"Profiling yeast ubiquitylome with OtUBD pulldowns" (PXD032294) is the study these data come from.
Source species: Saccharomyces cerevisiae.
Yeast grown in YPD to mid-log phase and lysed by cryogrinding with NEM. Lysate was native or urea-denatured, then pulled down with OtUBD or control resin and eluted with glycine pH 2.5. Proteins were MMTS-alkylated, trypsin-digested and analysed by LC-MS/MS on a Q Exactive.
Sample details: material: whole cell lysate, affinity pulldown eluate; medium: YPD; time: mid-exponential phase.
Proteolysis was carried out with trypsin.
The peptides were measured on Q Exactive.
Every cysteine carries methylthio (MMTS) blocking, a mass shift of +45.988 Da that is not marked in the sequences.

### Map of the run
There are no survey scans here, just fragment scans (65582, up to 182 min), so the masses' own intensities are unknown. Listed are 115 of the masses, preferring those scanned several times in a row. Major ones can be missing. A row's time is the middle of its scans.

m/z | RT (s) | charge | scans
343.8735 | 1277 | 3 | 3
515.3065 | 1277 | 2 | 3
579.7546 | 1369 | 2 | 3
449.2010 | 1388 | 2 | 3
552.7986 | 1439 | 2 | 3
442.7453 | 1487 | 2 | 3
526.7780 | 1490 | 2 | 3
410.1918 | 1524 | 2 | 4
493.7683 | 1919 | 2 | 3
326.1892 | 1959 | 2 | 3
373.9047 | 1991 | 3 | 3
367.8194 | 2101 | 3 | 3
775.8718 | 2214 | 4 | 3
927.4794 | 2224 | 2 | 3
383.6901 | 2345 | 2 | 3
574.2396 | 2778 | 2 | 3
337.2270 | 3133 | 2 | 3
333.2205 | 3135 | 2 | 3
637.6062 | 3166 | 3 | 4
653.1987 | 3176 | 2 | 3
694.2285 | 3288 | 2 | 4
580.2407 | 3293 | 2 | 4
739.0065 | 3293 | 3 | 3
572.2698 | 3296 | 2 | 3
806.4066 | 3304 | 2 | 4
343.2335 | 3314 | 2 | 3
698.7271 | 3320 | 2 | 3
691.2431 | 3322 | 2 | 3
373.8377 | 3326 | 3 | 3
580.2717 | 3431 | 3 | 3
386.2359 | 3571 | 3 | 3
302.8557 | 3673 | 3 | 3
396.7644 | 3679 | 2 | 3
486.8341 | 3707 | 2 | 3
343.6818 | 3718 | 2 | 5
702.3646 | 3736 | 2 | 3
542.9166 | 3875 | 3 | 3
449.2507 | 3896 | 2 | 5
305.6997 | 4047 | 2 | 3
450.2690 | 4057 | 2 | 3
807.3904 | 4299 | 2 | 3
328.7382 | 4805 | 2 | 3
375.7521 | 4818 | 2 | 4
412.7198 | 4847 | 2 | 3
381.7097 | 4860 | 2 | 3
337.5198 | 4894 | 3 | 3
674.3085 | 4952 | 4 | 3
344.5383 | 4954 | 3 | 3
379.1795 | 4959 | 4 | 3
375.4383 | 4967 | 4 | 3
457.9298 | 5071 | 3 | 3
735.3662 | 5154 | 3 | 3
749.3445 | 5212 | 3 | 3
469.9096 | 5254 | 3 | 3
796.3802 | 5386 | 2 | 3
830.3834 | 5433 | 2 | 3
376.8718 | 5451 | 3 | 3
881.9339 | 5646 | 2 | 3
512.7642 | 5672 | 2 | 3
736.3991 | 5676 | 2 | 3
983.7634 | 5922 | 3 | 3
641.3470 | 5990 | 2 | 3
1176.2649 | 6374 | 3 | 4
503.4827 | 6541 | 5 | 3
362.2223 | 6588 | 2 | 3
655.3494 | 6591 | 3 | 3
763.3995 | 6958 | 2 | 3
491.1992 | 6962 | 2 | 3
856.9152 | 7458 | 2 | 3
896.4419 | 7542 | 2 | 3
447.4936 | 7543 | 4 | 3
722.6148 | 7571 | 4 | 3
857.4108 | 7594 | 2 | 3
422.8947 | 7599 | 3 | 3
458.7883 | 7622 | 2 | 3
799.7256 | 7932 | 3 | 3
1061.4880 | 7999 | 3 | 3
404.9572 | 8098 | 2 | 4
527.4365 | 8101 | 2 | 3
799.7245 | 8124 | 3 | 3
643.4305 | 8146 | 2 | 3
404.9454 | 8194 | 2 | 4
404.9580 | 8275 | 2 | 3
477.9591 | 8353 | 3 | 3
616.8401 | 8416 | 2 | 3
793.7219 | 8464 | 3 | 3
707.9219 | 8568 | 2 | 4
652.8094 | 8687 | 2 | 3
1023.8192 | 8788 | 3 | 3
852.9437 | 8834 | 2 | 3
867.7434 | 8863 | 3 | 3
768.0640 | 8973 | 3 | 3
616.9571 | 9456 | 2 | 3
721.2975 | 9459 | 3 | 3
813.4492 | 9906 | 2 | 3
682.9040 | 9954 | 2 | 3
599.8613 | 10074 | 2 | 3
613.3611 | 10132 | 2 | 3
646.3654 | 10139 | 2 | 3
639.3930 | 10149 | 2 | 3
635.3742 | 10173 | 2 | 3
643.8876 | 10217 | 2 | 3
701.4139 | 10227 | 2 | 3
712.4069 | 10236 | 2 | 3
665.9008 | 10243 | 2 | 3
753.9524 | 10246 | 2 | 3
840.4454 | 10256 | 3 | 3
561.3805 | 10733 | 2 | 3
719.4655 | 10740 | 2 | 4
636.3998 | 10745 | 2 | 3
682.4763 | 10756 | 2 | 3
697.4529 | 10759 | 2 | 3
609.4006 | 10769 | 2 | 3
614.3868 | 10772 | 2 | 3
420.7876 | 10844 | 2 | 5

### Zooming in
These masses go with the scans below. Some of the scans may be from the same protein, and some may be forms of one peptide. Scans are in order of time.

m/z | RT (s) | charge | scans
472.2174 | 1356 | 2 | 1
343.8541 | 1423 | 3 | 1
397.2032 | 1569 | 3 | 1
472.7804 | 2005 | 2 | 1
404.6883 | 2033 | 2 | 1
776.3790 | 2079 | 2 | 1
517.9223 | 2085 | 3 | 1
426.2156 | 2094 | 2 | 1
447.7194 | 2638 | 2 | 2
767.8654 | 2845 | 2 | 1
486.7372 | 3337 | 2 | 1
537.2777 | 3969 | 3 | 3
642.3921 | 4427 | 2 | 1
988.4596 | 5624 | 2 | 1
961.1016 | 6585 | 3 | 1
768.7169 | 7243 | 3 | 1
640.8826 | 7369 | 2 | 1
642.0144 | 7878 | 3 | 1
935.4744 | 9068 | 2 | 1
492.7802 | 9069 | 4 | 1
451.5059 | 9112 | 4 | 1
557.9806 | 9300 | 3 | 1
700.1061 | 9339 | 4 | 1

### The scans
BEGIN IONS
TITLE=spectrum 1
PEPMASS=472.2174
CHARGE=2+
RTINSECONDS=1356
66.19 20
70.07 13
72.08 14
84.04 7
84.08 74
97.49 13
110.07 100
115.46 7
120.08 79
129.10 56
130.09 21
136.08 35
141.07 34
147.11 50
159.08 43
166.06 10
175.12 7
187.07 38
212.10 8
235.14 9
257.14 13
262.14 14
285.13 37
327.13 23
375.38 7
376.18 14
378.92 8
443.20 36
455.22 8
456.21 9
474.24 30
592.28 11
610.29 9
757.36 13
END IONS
Fragment ions: {"147.11": "y1", "262.14": "y2", "376.18": "y3", "610.29": "y5", "757.36": "y6", "187.07": "b2", "129.10": "y1-H2O", "130.09": "y1-NH3", "455.22": "y4-H2O", "456.21": "y4-NH3", "592.28": "y5-H2O", "159.08": "a2", "212.10": "internal PN", "257.14": "internal FH-CO", "285.13": "internal FH", "327.13": "internal PND", "70.07": "immonium P", "84.04": "immonium E-H2O", "84.08": "immonium K-NH3", "110.07": "immonium H", "120.08": "immonium F"}
Assignment: GEFHPNDK [99%]
Source protein: Protein RCR1 (RCR1, P38212)

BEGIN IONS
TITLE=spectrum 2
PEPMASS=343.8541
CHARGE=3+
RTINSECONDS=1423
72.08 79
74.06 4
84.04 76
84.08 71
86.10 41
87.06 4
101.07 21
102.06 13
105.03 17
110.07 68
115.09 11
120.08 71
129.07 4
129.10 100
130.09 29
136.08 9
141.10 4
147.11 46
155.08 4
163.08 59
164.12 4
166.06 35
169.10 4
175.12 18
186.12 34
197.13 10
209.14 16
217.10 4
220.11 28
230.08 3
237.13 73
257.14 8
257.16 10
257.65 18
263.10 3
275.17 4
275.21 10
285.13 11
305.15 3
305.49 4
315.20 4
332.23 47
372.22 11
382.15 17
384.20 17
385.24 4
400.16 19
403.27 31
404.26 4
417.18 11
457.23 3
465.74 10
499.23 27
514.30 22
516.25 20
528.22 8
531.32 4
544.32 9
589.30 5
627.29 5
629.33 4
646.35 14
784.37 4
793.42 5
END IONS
Fragment ions: {"147.11": "y1", "74.06": "y1²⁺", "275.21": "y2", "332.23": "y3", "403.27": "y4", "531.32": "y5", "646.35": "y6", "793.42": "y7", "465.74": "y8²⁺", "237.13": "b2", "384.20": "b3", "499.23": "b4", "627.29": "b5", "129.10": "y1-H2O", "130.09": "y1-NH3", "315.20": "y3-NH3", "514.30": "y5-NH3", "257.65": "y5-NH3²⁺", "629.33": "y6-NH3", "457.23": "y8-NH3²⁺", "209.14": "a2", "129.07": "internal AG", "186.12": "internal GK", "257.14": "internal HF-CO", "257.16": "internal AGK", "263.10": "internal FD", "285.13": "internal HF", "400.16": "internal HFD", "528.22": "internal HFDQ", "72.08": "immonium V", "84.04": "immonium Q-NH3", "84.08": "immonium K-NH3", "101.07": "immonium Q", "110.07": "immonium H", "120.08": "immonium F"}
Assignment: VHFDQAGKK [99%]
Source protein: Large ribosomal subunit protein eL13A (RPL13A, Q12690) (or a close relative)

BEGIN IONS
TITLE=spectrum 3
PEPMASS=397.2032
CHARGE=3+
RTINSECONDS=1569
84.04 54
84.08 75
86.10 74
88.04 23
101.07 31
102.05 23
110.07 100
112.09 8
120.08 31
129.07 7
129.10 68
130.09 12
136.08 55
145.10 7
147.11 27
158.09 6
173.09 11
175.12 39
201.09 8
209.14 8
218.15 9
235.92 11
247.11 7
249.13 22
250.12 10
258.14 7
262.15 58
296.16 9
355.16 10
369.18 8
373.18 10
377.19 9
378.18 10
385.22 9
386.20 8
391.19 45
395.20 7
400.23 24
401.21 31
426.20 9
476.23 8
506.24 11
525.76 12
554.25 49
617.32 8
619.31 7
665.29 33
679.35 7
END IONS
Fragment ions: {"175.12": "y1", "262.15": "y2", "391.19": "y3", "554.25": "y4", "395.20": "b3", "158.09": "y1-NH3", "373.18": "y3-H2O", "665.29": "y5-NH3", "249.13": "b2-NH3", "377.19": "b3-H2O", "378.18": "b3-NH3", "619.31": "b5-NH3", "84.04": "immonium E-H2O", "84.08": "immonium K-NH3", "86.10": "immonium L/I", "101.07": "immonium Q", "102.05": "immonium E", "110.07": "immonium H", "112.09": "immonium R-NH3", "136.08": "immonium Y"}
Assignment: KHELQYESR [95%]
Source protein: Nucleus export protein BRL1 (BRL1, P38770)

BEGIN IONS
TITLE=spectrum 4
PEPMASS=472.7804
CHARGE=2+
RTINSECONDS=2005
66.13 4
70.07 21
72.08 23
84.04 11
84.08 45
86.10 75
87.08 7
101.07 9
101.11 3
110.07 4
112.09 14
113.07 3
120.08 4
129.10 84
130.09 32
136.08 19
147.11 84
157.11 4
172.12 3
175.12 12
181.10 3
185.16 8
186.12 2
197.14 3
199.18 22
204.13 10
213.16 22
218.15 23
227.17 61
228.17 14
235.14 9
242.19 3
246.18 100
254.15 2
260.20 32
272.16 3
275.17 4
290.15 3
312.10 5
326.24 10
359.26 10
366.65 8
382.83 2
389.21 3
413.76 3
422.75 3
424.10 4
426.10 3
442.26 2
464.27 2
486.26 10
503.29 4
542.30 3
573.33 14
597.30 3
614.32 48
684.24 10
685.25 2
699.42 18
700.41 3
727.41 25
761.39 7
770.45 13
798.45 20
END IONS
Fragment ions: {"147.11": "y1", "218.15": "y2", "486.26": "b4", "614.32": "b5", "727.41": "b6", "798.45": "b7", "129.10": "y1-H2O", "130.09": "y1-NH3", "442.26": "y4-NH3", "597.30": "b5-NH3", "699.42": "a6", "770.45": "a7", "464.27": "precursor-NH3²⁺", "84.04": "immonium E-H2O", "84.08": "immonium K-NH3", "86.10": "immonium L/I", "101.07": "immonium Q", "101.11": "immonium K", "112.09": "immonium R-NH3"}
Assignment: RLSEQLAK [65%]
Source protein: t-SNARE affecting a late Golgi compartment protein 2 (TLG2, Q08144), if the peptide is right

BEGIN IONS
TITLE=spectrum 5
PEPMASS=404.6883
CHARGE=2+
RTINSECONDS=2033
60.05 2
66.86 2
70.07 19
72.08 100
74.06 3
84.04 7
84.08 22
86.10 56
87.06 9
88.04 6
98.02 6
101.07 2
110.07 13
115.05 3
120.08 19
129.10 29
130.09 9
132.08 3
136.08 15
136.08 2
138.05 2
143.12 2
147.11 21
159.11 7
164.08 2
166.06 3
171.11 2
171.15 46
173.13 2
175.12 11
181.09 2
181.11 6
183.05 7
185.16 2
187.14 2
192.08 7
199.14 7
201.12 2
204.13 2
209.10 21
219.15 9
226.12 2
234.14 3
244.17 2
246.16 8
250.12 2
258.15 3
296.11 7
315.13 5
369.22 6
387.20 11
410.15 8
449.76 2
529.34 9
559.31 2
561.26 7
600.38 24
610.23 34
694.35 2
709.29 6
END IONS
Fragment ions: {"147.11": "y1", "296.11": "y2", "410.15": "y3", "610.23": "y5", "709.29": "y6", "199.14": "b2", "129.10": "y1-H2O", "130.09": "y1-NH3", "171.15": "a2", "315.13": "internal AEN", "72.08": "immonium V", "84.04": "immonium E-H2O", "84.08": "immonium K-NH3", "87.06": "immonium N"}
Assignment: VVAENCK [98%]
Source protein: Glycerol-3-phosphate dehydrogenase [NAD(+)] 1 (GPD1, Q00055)

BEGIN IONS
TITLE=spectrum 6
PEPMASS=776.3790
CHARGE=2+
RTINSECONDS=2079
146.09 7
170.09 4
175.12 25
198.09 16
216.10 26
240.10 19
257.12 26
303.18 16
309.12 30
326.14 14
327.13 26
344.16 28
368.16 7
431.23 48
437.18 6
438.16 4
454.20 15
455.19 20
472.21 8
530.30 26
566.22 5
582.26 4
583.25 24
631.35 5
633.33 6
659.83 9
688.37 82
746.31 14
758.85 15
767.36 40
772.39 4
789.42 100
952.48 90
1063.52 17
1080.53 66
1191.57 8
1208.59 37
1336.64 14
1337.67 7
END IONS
Fragment ions: {"175.12": "y1", "303.18": "y2", "431.23": "y3", "530.30": "y4", "631.35": "y5", "688.37": "y6", "789.42": "y7", "952.48": "y8", "1080.53": "y9", "1208.59": "y10", "1336.64": "y11", "216.10": "b2", "344.16": "b3", "472.21": "b4", "772.39": "y7-NH3", "1063.52": "y9-NH3", "1191.57": "y10-NH3", "659.83": "y11-H2O²⁺", "198.09": "b2-H2O", "326.14": "b3-H2O", "327.13": "b3-NH3", "454.20": "b4-H2O", "455.19": "b4-NH3", "582.26": "b5-H2O", "583.25": "b5-NH3", "746.31": "b6-NH3", "767.36": "precursor-H2O²⁺", "257.12": "internal QQ"}
Assignment: QSQQQYTGTVQQR [99%]
Source protein: Protein RCR1 (RCR1, P38212)

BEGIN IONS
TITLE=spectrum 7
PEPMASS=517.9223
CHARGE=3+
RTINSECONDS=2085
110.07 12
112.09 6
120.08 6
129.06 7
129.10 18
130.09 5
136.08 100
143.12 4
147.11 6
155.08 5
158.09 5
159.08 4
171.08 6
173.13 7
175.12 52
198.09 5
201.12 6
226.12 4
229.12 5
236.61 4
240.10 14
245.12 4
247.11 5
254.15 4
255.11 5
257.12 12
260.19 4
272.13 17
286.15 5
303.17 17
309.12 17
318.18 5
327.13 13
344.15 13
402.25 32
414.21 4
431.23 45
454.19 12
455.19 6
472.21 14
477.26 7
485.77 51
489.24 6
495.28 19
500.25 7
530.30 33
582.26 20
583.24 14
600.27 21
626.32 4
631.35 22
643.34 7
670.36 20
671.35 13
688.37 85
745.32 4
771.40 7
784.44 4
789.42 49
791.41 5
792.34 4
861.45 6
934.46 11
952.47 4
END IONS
The same neutral mass as scan 6, at another charge and at about the same time. The peaks in common include that scan's y1, y2, y3, y4, y5, y6, y7 and y8.
Fragment ions: {"175.12": "y1", "303.17": "y2", "431.23": "y3", "530.30": "y4", "631.35": "y5", "688.37": "y6", "789.42": "y7", "952.47": "y8", "344.15": "b3", "472.21": "b4", "600.27": "b5", "158.09": "y1-NH3", "286.15": "y2-NH3", "414.21": "y3-NH3", "670.36": "y6-H2O", "671.35": "y6-NH3", "771.40": "y7-H2O", "934.46": "y8-H2O", "198.09": "b2-H2O", "327.13": "b3-NH3", "455.19": "b4-NH3", "582.26": "b5-H2O", "583.24": "b5-NH3", "745.32": "b6-H2O", "159.08": "internal TG", "173.13": "internal TV-CO", "201.12": "internal TV", "257.12": "internal QQ", "112.09": "immonium R-NH3", "136.08": "immonium Y"}
Assignment: QSQQQYTGTVQQR [99%]
Source protein: Protein RCR1 (RCR1, P38212)

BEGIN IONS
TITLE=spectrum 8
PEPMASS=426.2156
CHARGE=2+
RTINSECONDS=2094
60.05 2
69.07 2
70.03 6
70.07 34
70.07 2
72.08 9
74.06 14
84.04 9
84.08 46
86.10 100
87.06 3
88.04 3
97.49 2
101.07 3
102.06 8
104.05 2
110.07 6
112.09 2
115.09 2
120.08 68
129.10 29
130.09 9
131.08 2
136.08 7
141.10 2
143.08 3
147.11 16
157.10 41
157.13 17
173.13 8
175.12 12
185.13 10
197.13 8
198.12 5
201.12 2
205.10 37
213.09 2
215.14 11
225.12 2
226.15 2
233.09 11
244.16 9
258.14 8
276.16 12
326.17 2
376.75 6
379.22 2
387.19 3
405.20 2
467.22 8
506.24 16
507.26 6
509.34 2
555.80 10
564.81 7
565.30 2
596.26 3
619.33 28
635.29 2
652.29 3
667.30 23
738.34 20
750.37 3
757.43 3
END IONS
Fragment ions: {"147.11": "y1", "276.16": "y2", "405.20": "y3", "506.24": "y4", "619.33": "y5", "750.37": "y6", "233.09": "b2", "129.10": "y1-H2O", "130.09": "y1-NH3", "258.14": "y2-H2O", "387.19": "y3-H2O", "74.06": "a1", "205.10": "a2", "84.04": "immonium E-H2O", "84.08": "immonium K-NH3", "86.10": "immonium L/I", "102.06": "immonium E", "104.05": "immonium M"}
Assignment: TMITEEK [90%]
Source protein: Protein NBA1 (NBA1, Q08229)

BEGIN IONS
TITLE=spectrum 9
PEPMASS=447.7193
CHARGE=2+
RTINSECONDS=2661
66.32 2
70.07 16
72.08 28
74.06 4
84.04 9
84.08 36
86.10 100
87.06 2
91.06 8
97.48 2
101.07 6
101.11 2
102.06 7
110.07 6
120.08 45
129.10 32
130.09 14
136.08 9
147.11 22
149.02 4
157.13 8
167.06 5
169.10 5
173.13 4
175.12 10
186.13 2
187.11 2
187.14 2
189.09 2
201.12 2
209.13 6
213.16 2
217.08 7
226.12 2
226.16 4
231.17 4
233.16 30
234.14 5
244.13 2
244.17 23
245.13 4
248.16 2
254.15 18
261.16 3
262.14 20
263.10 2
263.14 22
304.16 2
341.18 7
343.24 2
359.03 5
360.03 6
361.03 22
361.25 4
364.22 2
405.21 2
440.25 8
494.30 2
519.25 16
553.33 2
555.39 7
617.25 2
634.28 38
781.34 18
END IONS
Fragment ions: {"175.12": "y1", "304.16": "y2", "405.21": "y3", "519.25": "y4", "634.28": "y5", "781.34": "y6", "261.16": "b2", "617.25": "y5-NH3", "233.16": "a2", "74.06": "immonium T", "84.04": "immonium E-H2O", "86.10": "immonium L/I", "87.06": "immonium N", "102.06": "immonium E", "120.08": "immonium F"}
Assignment: LFDNTER [99%]
Source protein: Uncharacterized oxidoreductase YNL181W (PBR1, P53878)

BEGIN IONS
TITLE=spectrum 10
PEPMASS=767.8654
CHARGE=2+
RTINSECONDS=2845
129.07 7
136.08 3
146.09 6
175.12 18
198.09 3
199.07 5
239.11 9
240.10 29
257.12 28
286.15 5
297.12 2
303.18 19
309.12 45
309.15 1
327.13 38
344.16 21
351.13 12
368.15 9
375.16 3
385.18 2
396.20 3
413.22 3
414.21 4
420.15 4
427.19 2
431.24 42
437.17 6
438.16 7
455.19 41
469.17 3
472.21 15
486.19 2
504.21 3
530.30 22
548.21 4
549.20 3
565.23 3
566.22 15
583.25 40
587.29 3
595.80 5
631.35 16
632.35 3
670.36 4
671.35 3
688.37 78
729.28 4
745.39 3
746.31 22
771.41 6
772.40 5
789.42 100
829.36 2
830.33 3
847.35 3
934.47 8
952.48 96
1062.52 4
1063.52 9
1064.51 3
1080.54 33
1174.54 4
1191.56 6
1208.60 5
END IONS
Compared with scan 6, this peptide measures about 17.03 Da lighter. The peaks in common include scan 6's y3, y4, y5, y6, y7, y8, y9 and y10. Moved by the same mass: scan 6's b2 to 199.07, b3 to 327.13, b4 to 455.19.
Fragment ions: {"175.12": "y1", "303.18": "y2", "431.24": "y3", "530.30": "y4", "631.35": "y5", "688.37": "y6", "789.42": "y7", "952.48": "y8", "1080.54": "y9", "1208.60": "y10", "199.07": "b2", "327.13": "b3", "455.19": "b4", "583.25": "b5", "746.31": "b6", "286.15": "y2-NH3", "413.22": "y3-H2O", "414.21": "y3-NH3", "670.36": "y6-H2O", "671.35": "y6-NH3", "771.41": "y7-H2O", "772.40": "y7-NH3", "934.47": "y8-H2O", "1063.52": "y9-NH3", "595.80": "y10-H2O²⁺", "309.12": "b3-H2O", "437.17": "b4-H2O", "438.16": "b4-NH3", "565.23": "b5-H2O", "566.22": "b5-NH3", "729.28": "b6-NH3", "830.33": "b7-NH3", "427.19": "a4", "257.12": "internal QQ", "344.16": "internal SQQ", "385.18": "internal QQQ", "472.21": "internal SQQQ", "136.08": "immonium Y"}
Assignment: (pyro)-QSQQQYTGTVQQR [99%]
Source protein: Protein RCR1 (RCR1, P38212)

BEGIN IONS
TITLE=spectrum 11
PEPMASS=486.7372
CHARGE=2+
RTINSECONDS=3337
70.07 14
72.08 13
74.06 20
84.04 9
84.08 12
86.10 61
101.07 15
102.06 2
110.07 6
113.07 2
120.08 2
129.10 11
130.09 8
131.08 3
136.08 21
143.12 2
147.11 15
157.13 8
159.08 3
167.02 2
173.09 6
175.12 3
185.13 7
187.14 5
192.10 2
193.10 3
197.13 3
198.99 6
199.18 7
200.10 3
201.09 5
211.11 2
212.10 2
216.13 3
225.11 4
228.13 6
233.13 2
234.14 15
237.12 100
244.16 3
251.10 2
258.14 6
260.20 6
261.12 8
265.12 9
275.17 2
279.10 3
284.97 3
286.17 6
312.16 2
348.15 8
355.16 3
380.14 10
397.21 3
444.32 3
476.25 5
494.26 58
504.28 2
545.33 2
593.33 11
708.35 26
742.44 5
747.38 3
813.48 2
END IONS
Fragment ions: {"147.11": "y1", "234.14": "y2", "397.21": "y3", "494.26": "y4", "593.33": "y5", "708.35": "y6", "265.12": "b2", "380.14": "b3", "129.10": "y1-H2O", "130.09": "y1-NH3", "216.13": "y2-H2O", "476.25": "y4-H2O", "74.06": "a1", "237.12": "a2", "197.13": "internal VP", "233.13": "internal PY-CO", "251.10": "internal YS", "261.12": "internal PY", "279.10": "internal YD", "312.16": "internal DVP", "348.15": "internal PYS", "70.07": "immonium P", "72.08": "immonium V", "84.08": "immonium K-NH3", "136.08": "immonium Y"}
Assignment: TYDVPYSK [99%]
Source protein: Vacuolar protein sorting-associated protein IST1 (IST1, P53843)

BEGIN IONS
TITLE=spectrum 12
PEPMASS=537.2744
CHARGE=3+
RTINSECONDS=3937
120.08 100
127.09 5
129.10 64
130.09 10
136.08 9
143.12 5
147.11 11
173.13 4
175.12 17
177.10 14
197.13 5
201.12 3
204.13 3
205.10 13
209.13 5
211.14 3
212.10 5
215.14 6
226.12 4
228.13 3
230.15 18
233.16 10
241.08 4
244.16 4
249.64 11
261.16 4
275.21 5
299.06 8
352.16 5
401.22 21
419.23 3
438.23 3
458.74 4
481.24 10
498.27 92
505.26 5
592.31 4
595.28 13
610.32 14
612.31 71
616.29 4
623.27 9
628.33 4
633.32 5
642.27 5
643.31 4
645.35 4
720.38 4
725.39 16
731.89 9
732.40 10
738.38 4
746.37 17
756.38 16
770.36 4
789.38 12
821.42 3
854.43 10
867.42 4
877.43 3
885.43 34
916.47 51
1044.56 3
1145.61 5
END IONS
Fragment ions: {"175.12": "y1", "401.22": "y3", "498.27": "y4", "249.64": "y4²⁺", "612.31": "y5", "725.39": "y6", "854.43": "y7", "211.14": "b2", "628.33": "b7", "756.38": "b8", "885.43": "b9", "481.24": "y4-NH3", "595.28": "y5-NH3", "610.32": "b7-H2O", "738.38": "b8-H2O", "867.42": "b9-H2O", "212.10": "internal NP", "228.13": "internal IN"}
Assignment: LPGGTTTQEINPPER [90%]
Source protein: Protein RCR1 (RCR1, P38212)
Probable second peptide in the scan: FGFITKPAETQDKK (3+), giving y1 147.11, b2 205.10, y2 275.21, b3 352.16, y8 916.47, y9 1044.56, y10 1145.61

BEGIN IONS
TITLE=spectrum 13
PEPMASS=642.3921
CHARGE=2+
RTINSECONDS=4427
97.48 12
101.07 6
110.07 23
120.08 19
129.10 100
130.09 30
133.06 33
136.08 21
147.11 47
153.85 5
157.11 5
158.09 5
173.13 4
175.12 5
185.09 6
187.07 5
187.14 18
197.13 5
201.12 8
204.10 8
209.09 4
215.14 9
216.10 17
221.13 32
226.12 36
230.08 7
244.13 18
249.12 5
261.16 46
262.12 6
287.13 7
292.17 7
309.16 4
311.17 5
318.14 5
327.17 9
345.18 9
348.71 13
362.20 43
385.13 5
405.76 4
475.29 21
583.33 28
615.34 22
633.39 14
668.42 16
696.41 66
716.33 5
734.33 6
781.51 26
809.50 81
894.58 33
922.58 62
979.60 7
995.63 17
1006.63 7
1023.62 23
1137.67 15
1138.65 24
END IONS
Fragment ions: {"147.11": "y1", "261.16": "y2", "362.20": "y3", "475.29": "y4", "583.33": "b5", "292.17": "b5²⁺", "696.41": "b6", "348.71": "b6²⁺", "809.50": "b7", "922.58": "b8", "1023.62": "b9", "1137.67": "b10", "129.10": "y1-H2O", "130.09": "y1-NH3", "244.13": "y2-NH3", "345.18": "y3-NH3", "668.42": "a6", "781.51": "a7", "894.58": "a8", "995.63": "a9", "633.39": "precursor-H2O²⁺", "187.14": "internal LT-CO", "197.13": "internal LT-H2O", "215.14": "internal LT", "216.10": "internal TN", "101.07": "immonium Q"}
Assignment: RQVAQLLLTNK [99%]
Source protein: Vacuolar protein sorting-associated protein IST1 (IST1, P53843)

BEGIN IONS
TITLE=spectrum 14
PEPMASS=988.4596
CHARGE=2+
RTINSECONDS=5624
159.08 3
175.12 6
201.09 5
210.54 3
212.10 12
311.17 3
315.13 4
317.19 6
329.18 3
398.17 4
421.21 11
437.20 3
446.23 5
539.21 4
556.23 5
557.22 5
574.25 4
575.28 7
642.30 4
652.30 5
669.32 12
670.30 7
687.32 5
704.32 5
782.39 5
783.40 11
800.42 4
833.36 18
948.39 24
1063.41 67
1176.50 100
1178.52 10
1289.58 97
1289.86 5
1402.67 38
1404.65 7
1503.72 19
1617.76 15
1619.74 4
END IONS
Fragment ions: {"175.12": "y1", "317.19": "y3", "446.23": "y4", "575.28": "y5", "704.32": "y6", "833.36": "y7", "948.39": "y8", "1063.41": "y9", "1176.50": "y10", "1289.58": "y11", "1402.67": "y12", "1503.72": "y13", "1617.76": "y14", "159.08": "b2", "574.25": "b6", "687.32": "b7", "800.42": "b8", "212.10": "b3-H2O", "556.23": "b6-H2O", "557.22": "b6-NH3", "669.32": "b7-H2O", "670.30": "b7-NH3", "782.39": "b8-H2O", "783.40": "b8-NH3", "201.09": "internal AE", "311.17": "internal NTL-H2O", "315.13": "internal AEN", "329.18": "internal NTL"}
Assignment: ASAENTLLLDDEEEEAAR [99%]
Source protein: t-SNARE affecting a late Golgi compartment protein 2 (TLG2, Q08144)

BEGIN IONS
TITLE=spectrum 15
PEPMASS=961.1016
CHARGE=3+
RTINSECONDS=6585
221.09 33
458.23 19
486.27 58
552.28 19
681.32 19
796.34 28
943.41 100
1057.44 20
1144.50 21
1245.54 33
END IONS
Fragment ions: {"552.28": "y4", "681.32": "y5", "796.34": "y6", "943.41": "y7", "1057.44": "y8", "1144.50": "y9", "1245.54": "y10", "221.09": "b2", "486.27": "internal PPYK"}
Assignment: GYIPPYKPAVSNSM(ox)DTSNFDEEFTR [90%]
Source protein: Serine/threonine-protein kinase YPK1 (YPK1, P12688)

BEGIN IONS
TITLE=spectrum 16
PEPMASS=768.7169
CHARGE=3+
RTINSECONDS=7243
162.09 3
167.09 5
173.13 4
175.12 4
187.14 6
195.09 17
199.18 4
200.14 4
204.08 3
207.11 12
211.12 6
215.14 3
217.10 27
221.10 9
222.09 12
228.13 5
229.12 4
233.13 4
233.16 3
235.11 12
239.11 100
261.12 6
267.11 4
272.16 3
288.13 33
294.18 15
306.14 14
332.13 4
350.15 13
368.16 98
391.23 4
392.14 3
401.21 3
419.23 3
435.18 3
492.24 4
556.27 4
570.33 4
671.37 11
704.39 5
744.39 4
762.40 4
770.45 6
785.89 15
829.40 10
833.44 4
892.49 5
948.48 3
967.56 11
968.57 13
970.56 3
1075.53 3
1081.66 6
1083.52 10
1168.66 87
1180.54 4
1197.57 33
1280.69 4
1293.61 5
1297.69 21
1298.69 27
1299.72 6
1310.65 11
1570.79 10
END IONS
Fragment ions: {"704.39": "y6", "833.44": "y7", "1083.52": "y9", "1197.57": "y10", "1310.65": "y11", "1570.79": "y13", "785.89": "y13²⁺", "829.40": "y14²⁺", "235.11": "b2", "306.14": "b3", "419.23": "b4", "1180.54": "y10-NH3", "217.10": "b2-H2O", "288.13": "b3-H2O", "401.21": "b4-H2O", "207.11": "a2", "391.23": "a4", "272.16": "internal SAI"}
Assignment: FSAILDSPYINSYESNDIKK [99%]
Source protein: Low affinity K(+) transporter 1 (KCH1, P47114)
Probable second peptide in the scan: THEPTTVVTYLFK (2+), giving b2 239.11, y2 294.18, b3 368.16, y4 570.33, y5 671.37, y6 770.45, y8 970.56, y10 1168.66

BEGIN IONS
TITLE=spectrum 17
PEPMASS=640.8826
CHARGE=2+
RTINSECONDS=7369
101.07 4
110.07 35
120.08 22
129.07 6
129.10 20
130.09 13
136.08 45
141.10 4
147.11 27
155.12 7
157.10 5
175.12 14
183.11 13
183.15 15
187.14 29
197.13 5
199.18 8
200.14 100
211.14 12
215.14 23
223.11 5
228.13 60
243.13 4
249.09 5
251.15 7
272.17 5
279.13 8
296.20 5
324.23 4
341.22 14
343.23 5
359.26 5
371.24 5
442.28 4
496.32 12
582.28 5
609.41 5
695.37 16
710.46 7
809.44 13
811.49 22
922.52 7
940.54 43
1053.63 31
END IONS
Fragment ions: {"147.11": "y1", "359.26": "y3", "496.32": "y4", "609.41": "y5", "710.46": "y6", "811.49": "y7", "940.54": "y8", "1053.63": "y9", "228.13": "b2", "341.22": "b3", "129.10": "y1-H2O", "130.09": "y1-NH3", "200.14": "a2", "187.14": "internal TI-CO", "197.13": "internal TI-H2O", "215.14": "internal TI", "243.13": "internal IE", "251.15": "internal IH", "110.07": "immonium H"}
Assignment: NLIETTIHLVK [99%]
Source protein: Oxidant-induced cell-cycle arrest protein 5 (OCA5, P38738)

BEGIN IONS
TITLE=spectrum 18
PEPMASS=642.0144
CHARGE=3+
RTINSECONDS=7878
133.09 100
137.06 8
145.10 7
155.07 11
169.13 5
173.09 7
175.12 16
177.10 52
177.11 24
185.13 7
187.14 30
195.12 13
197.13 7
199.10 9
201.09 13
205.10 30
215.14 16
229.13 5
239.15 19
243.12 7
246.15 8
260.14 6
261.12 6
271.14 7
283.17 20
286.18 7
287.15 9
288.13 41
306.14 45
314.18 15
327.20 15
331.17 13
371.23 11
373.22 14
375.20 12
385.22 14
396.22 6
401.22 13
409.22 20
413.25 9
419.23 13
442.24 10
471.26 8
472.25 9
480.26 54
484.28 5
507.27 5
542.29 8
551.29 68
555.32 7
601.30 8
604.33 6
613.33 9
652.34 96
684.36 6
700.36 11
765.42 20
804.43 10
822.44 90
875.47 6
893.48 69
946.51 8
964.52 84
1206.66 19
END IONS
Fragment ions: {"175.12": "y1", "246.15": "y2", "409.22": "y3", "480.26": "y4", "551.29": "y5", "652.34": "y6", "765.42": "y7", "822.44": "y8", "893.48": "y9", "964.52": "y10", "1206.66": "y11", "205.10": "b2", "306.14": "b3", "419.23": "b4", "229.13": "y2-NH3", "804.43": "y8-H2O", "946.51": "y10-H2O", "288.13": "b3-H2O", "401.22": "b4-H2O", "472.25": "b5-H2O", "601.30": "b6-H2O", "700.36": "b7-H2O", "507.27": "b9-H2O²⁺", "177.10": "a2", "145.10": "internal TA-CO", "173.09": "internal TA", "185.13": "internal LA", "187.14": "internal TL-CO", "197.13": "internal TL-H2O", "201.09": "internal AE", "215.14": "internal TL", "286.18": "internal TLA", "314.18": "internal K(gg)A", "385.22": "internal K(gg)AA", "413.25": "internal VK(gg)A", "442.24": "internal K(gg)AAG", "471.26": "internal EVK(gg)", "484.28": "internal VK(gg)AA", "542.29": "internal AEVK(gg)"}
Assignment: GFTLAEVK(gg)AAGLTAAYAR [90%]
Source protein: Large ribosomal subunit protein eL13A (RPL13A, Q12690) (or a close relative)

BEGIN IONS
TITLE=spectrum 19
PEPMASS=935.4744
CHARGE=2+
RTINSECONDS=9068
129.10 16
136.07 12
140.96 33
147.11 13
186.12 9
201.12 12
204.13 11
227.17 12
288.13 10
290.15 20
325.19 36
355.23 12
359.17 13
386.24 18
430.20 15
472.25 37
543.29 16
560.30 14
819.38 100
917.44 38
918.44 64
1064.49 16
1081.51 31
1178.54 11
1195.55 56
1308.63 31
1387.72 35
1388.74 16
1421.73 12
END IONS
Fragment ions: no ion series assigned
Assignment: no peptide assigned

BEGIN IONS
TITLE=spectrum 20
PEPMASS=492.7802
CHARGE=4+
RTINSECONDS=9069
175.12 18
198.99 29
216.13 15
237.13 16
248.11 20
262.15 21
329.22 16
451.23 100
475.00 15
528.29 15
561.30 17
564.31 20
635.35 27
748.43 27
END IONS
Fragment ions: {"175.12": "y1", "451.23": "y3", "564.31": "y4", "635.35": "y5", "216.13": "b2", "329.22": "b3"}
Assignment: SKLPTKPIFSFSALFER [90%]
Source protein: Oxidant-induced cell-cycle arrest protein 5 (OCA5, P38738)

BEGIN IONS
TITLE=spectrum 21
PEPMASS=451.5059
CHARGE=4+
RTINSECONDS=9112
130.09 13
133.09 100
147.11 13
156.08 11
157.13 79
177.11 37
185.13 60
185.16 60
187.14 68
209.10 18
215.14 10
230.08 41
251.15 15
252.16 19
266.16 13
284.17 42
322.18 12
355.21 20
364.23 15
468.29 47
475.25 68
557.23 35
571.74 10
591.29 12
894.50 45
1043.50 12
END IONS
Fragment ions: {"147.11": "y1", "284.17": "y2", "355.21": "y3", "468.29": "y4", "894.50": "y8", "1043.50": "y9", "185.13": "b2", "130.09": "y1-NH3", "266.16": "y2-H2O", "157.13": "a2", "322.18": "internal LAH", "364.23": "internal ILH"}
Assignment: LALVILHCPDTILAHK [90%]
Source protein: Oxidant-induced cell-cycle arrest protein 5 (OCA5, P38738)

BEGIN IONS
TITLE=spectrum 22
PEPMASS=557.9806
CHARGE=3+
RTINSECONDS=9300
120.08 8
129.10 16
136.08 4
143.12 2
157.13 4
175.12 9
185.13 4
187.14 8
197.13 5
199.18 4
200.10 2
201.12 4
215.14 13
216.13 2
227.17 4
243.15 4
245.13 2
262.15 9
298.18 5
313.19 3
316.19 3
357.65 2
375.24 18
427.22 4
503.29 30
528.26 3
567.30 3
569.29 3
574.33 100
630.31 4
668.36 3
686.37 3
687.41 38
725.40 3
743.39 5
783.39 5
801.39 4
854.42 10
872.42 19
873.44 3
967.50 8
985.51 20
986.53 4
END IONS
Fragment ions: {"175.12": "y1", "262.15": "y2", "375.24": "y3", "503.29": "y4", "574.33": "y5", "687.41": "y6", "686.37": "b6", "801.39": "b7", "872.42": "b8", "985.51": "b9", "245.13": "y2-NH3", "243.15": "y4-H2O²⁺", "569.29": "b5-H2O", "668.36": "b6-H2O", "783.39": "b7-H2O", "854.42": "b8-H2O", "967.50": "b9-H2O", "215.14": "a2", "157.13": "internal AL-CO", "185.13": "internal AL", "199.18": "internal LI-CO", "200.10": "internal AQ", "201.12": "internal IS", "216.13": "internal SK", "227.17": "internal LI", "313.19": "internal IAQ"}
Assignment: EISKEVDALIAQLSR [99%]
Source protein: Serine/threonine-protein kinase YPK1 (YPK1, P12688)

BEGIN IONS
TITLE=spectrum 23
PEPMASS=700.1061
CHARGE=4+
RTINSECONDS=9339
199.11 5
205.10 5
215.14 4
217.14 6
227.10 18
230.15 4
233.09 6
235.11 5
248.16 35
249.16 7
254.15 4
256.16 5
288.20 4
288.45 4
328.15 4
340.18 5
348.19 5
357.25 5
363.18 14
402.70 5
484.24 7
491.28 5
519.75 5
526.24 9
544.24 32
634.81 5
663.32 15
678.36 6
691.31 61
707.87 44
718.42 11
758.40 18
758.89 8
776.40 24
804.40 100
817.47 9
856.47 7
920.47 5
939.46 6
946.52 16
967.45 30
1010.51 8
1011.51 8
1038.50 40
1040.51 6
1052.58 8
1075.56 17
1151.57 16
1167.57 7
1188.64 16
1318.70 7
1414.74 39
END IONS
Fragment ions: {"248.16": "y2", "363.18": "y3", "491.28": "y4", "718.42": "y6", "817.47": "y7", "946.52": "y8", "1075.56": "y9", "1188.64": "y10", "1414.74": "y12", "707.87": "y12²⁺", "758.40": "y13²⁺", "544.24": "b5", "691.31": "b6", "804.40": "b7", "402.70": "b7²⁺", "967.45": "b8", "484.24": "b8²⁺", "1038.50": "b9", "519.75": "b9²⁺", "1151.57": "b10", "1040.51": "b18²⁺", "230.15": "y2-H2O", "526.24": "b5-H2O", "663.32": "a6", "776.40": "a7", "939.46": "a8", "199.11": "internal TP", "205.10": "internal MT-CO", "227.10": "internal PE", "233.09": "internal MT", "235.11": "internal SF", "328.15": "internal TPE", "340.18": "internal PEL", "348.19": "internal SFL"}
Assignment: RGDQSFLYALMTPELEEVNLKDTK [99%]
Source protein: Uncharacterized oxidoreductase YNL181W (PBR1, P53878)

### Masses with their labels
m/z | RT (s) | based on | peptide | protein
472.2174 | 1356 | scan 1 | GEFHPNDK | RCR1
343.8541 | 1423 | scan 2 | VHFDQAGKK | RPL13A (or a close relative)
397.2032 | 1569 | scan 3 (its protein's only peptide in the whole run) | KHELQYESR | BRL1 (rests on one peptide)
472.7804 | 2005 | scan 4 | RLSEQLAK (uncertain) | TLG2, if the peptide is right
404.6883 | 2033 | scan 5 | VVAENCK | GPD1
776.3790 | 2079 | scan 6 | QSQQQYTGTVQQR | RCR1
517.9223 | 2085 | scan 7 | QSQQQYTGTVQQR | RCR1
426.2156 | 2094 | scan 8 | TMITEEK | NBA1
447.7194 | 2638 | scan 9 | LFDNTER | PBR1
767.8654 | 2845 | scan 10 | (pyro)-QSQQQYTGTVQQR | RCR1
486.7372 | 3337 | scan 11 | TYDVPYSK | IST1
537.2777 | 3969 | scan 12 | LPGGTTTQEINPPER | RCR1
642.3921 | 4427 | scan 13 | RQVAQLLLTNK | IST1
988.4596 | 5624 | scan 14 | ASAENTLLLDDEEEEAAR | TLG2
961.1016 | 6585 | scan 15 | GYIPPYKPAVSNSM(ox)DTSNFDEEFTR | YPK1
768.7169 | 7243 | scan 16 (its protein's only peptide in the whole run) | FSAILDSPYINSYESNDIKK | KCH1 (rests on one peptide)
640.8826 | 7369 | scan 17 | NLIETTIHLVK | OCA5
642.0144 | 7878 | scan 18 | GFTLAEVK(gg)AAGLTAAYAR | RPL13A (or a close relative)
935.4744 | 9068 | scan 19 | not assigned | -
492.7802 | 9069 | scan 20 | SKLPTKPIFSFSALFER | OCA5
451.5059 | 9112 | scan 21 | LALVILHCPDTILAHK | OCA5
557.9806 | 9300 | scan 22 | EISKEVDALIAQLSR | YPK1
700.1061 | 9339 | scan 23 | RGDQSFLYALMTPELEEVNLKDTK | PBR1

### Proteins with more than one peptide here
- Scans 1, 6, 7, 10 and 12: 3 peptides of Protein RCR1 (RCR1, P38212). These scans cover residues 87-99, 123-130 and 192-206 of its 213 residues.
- Scans 2 and 18: 2 peptides of Large ribosomal subunit protein eL13A (RPL13A, Q12690). These scans cover residues 24-32 and 74-91 of its 199 residues. Each could also come from a close relative.
- Scans 9 and 23: 2 peptides of Uncharacterized oxidoreductase YNL181W (PBR1, P53878). These scans cover residues 317-340 and 366-372 of its 407 residues.
- Scans 11 and 13: 2 peptides of Vacuolar protein sorting-associated protein IST1 (IST1, P53843). These scans cover residues 39-49 and 179-186 of its 298 residues.
- Scans 15 and 22: 2 peptides of Serine/threonine-protein kinase YPK1 (YPK1, P12688). These scans cover residues 157-171 and 614-638 of its 680 residues.
- Scans 17, 20 and 21: 3 peptides of Oxidant-induced cell-cycle arrest protein 5 (OCA5, P38738). These scans cover residues 25-35 and 312-344 of its 679 residues.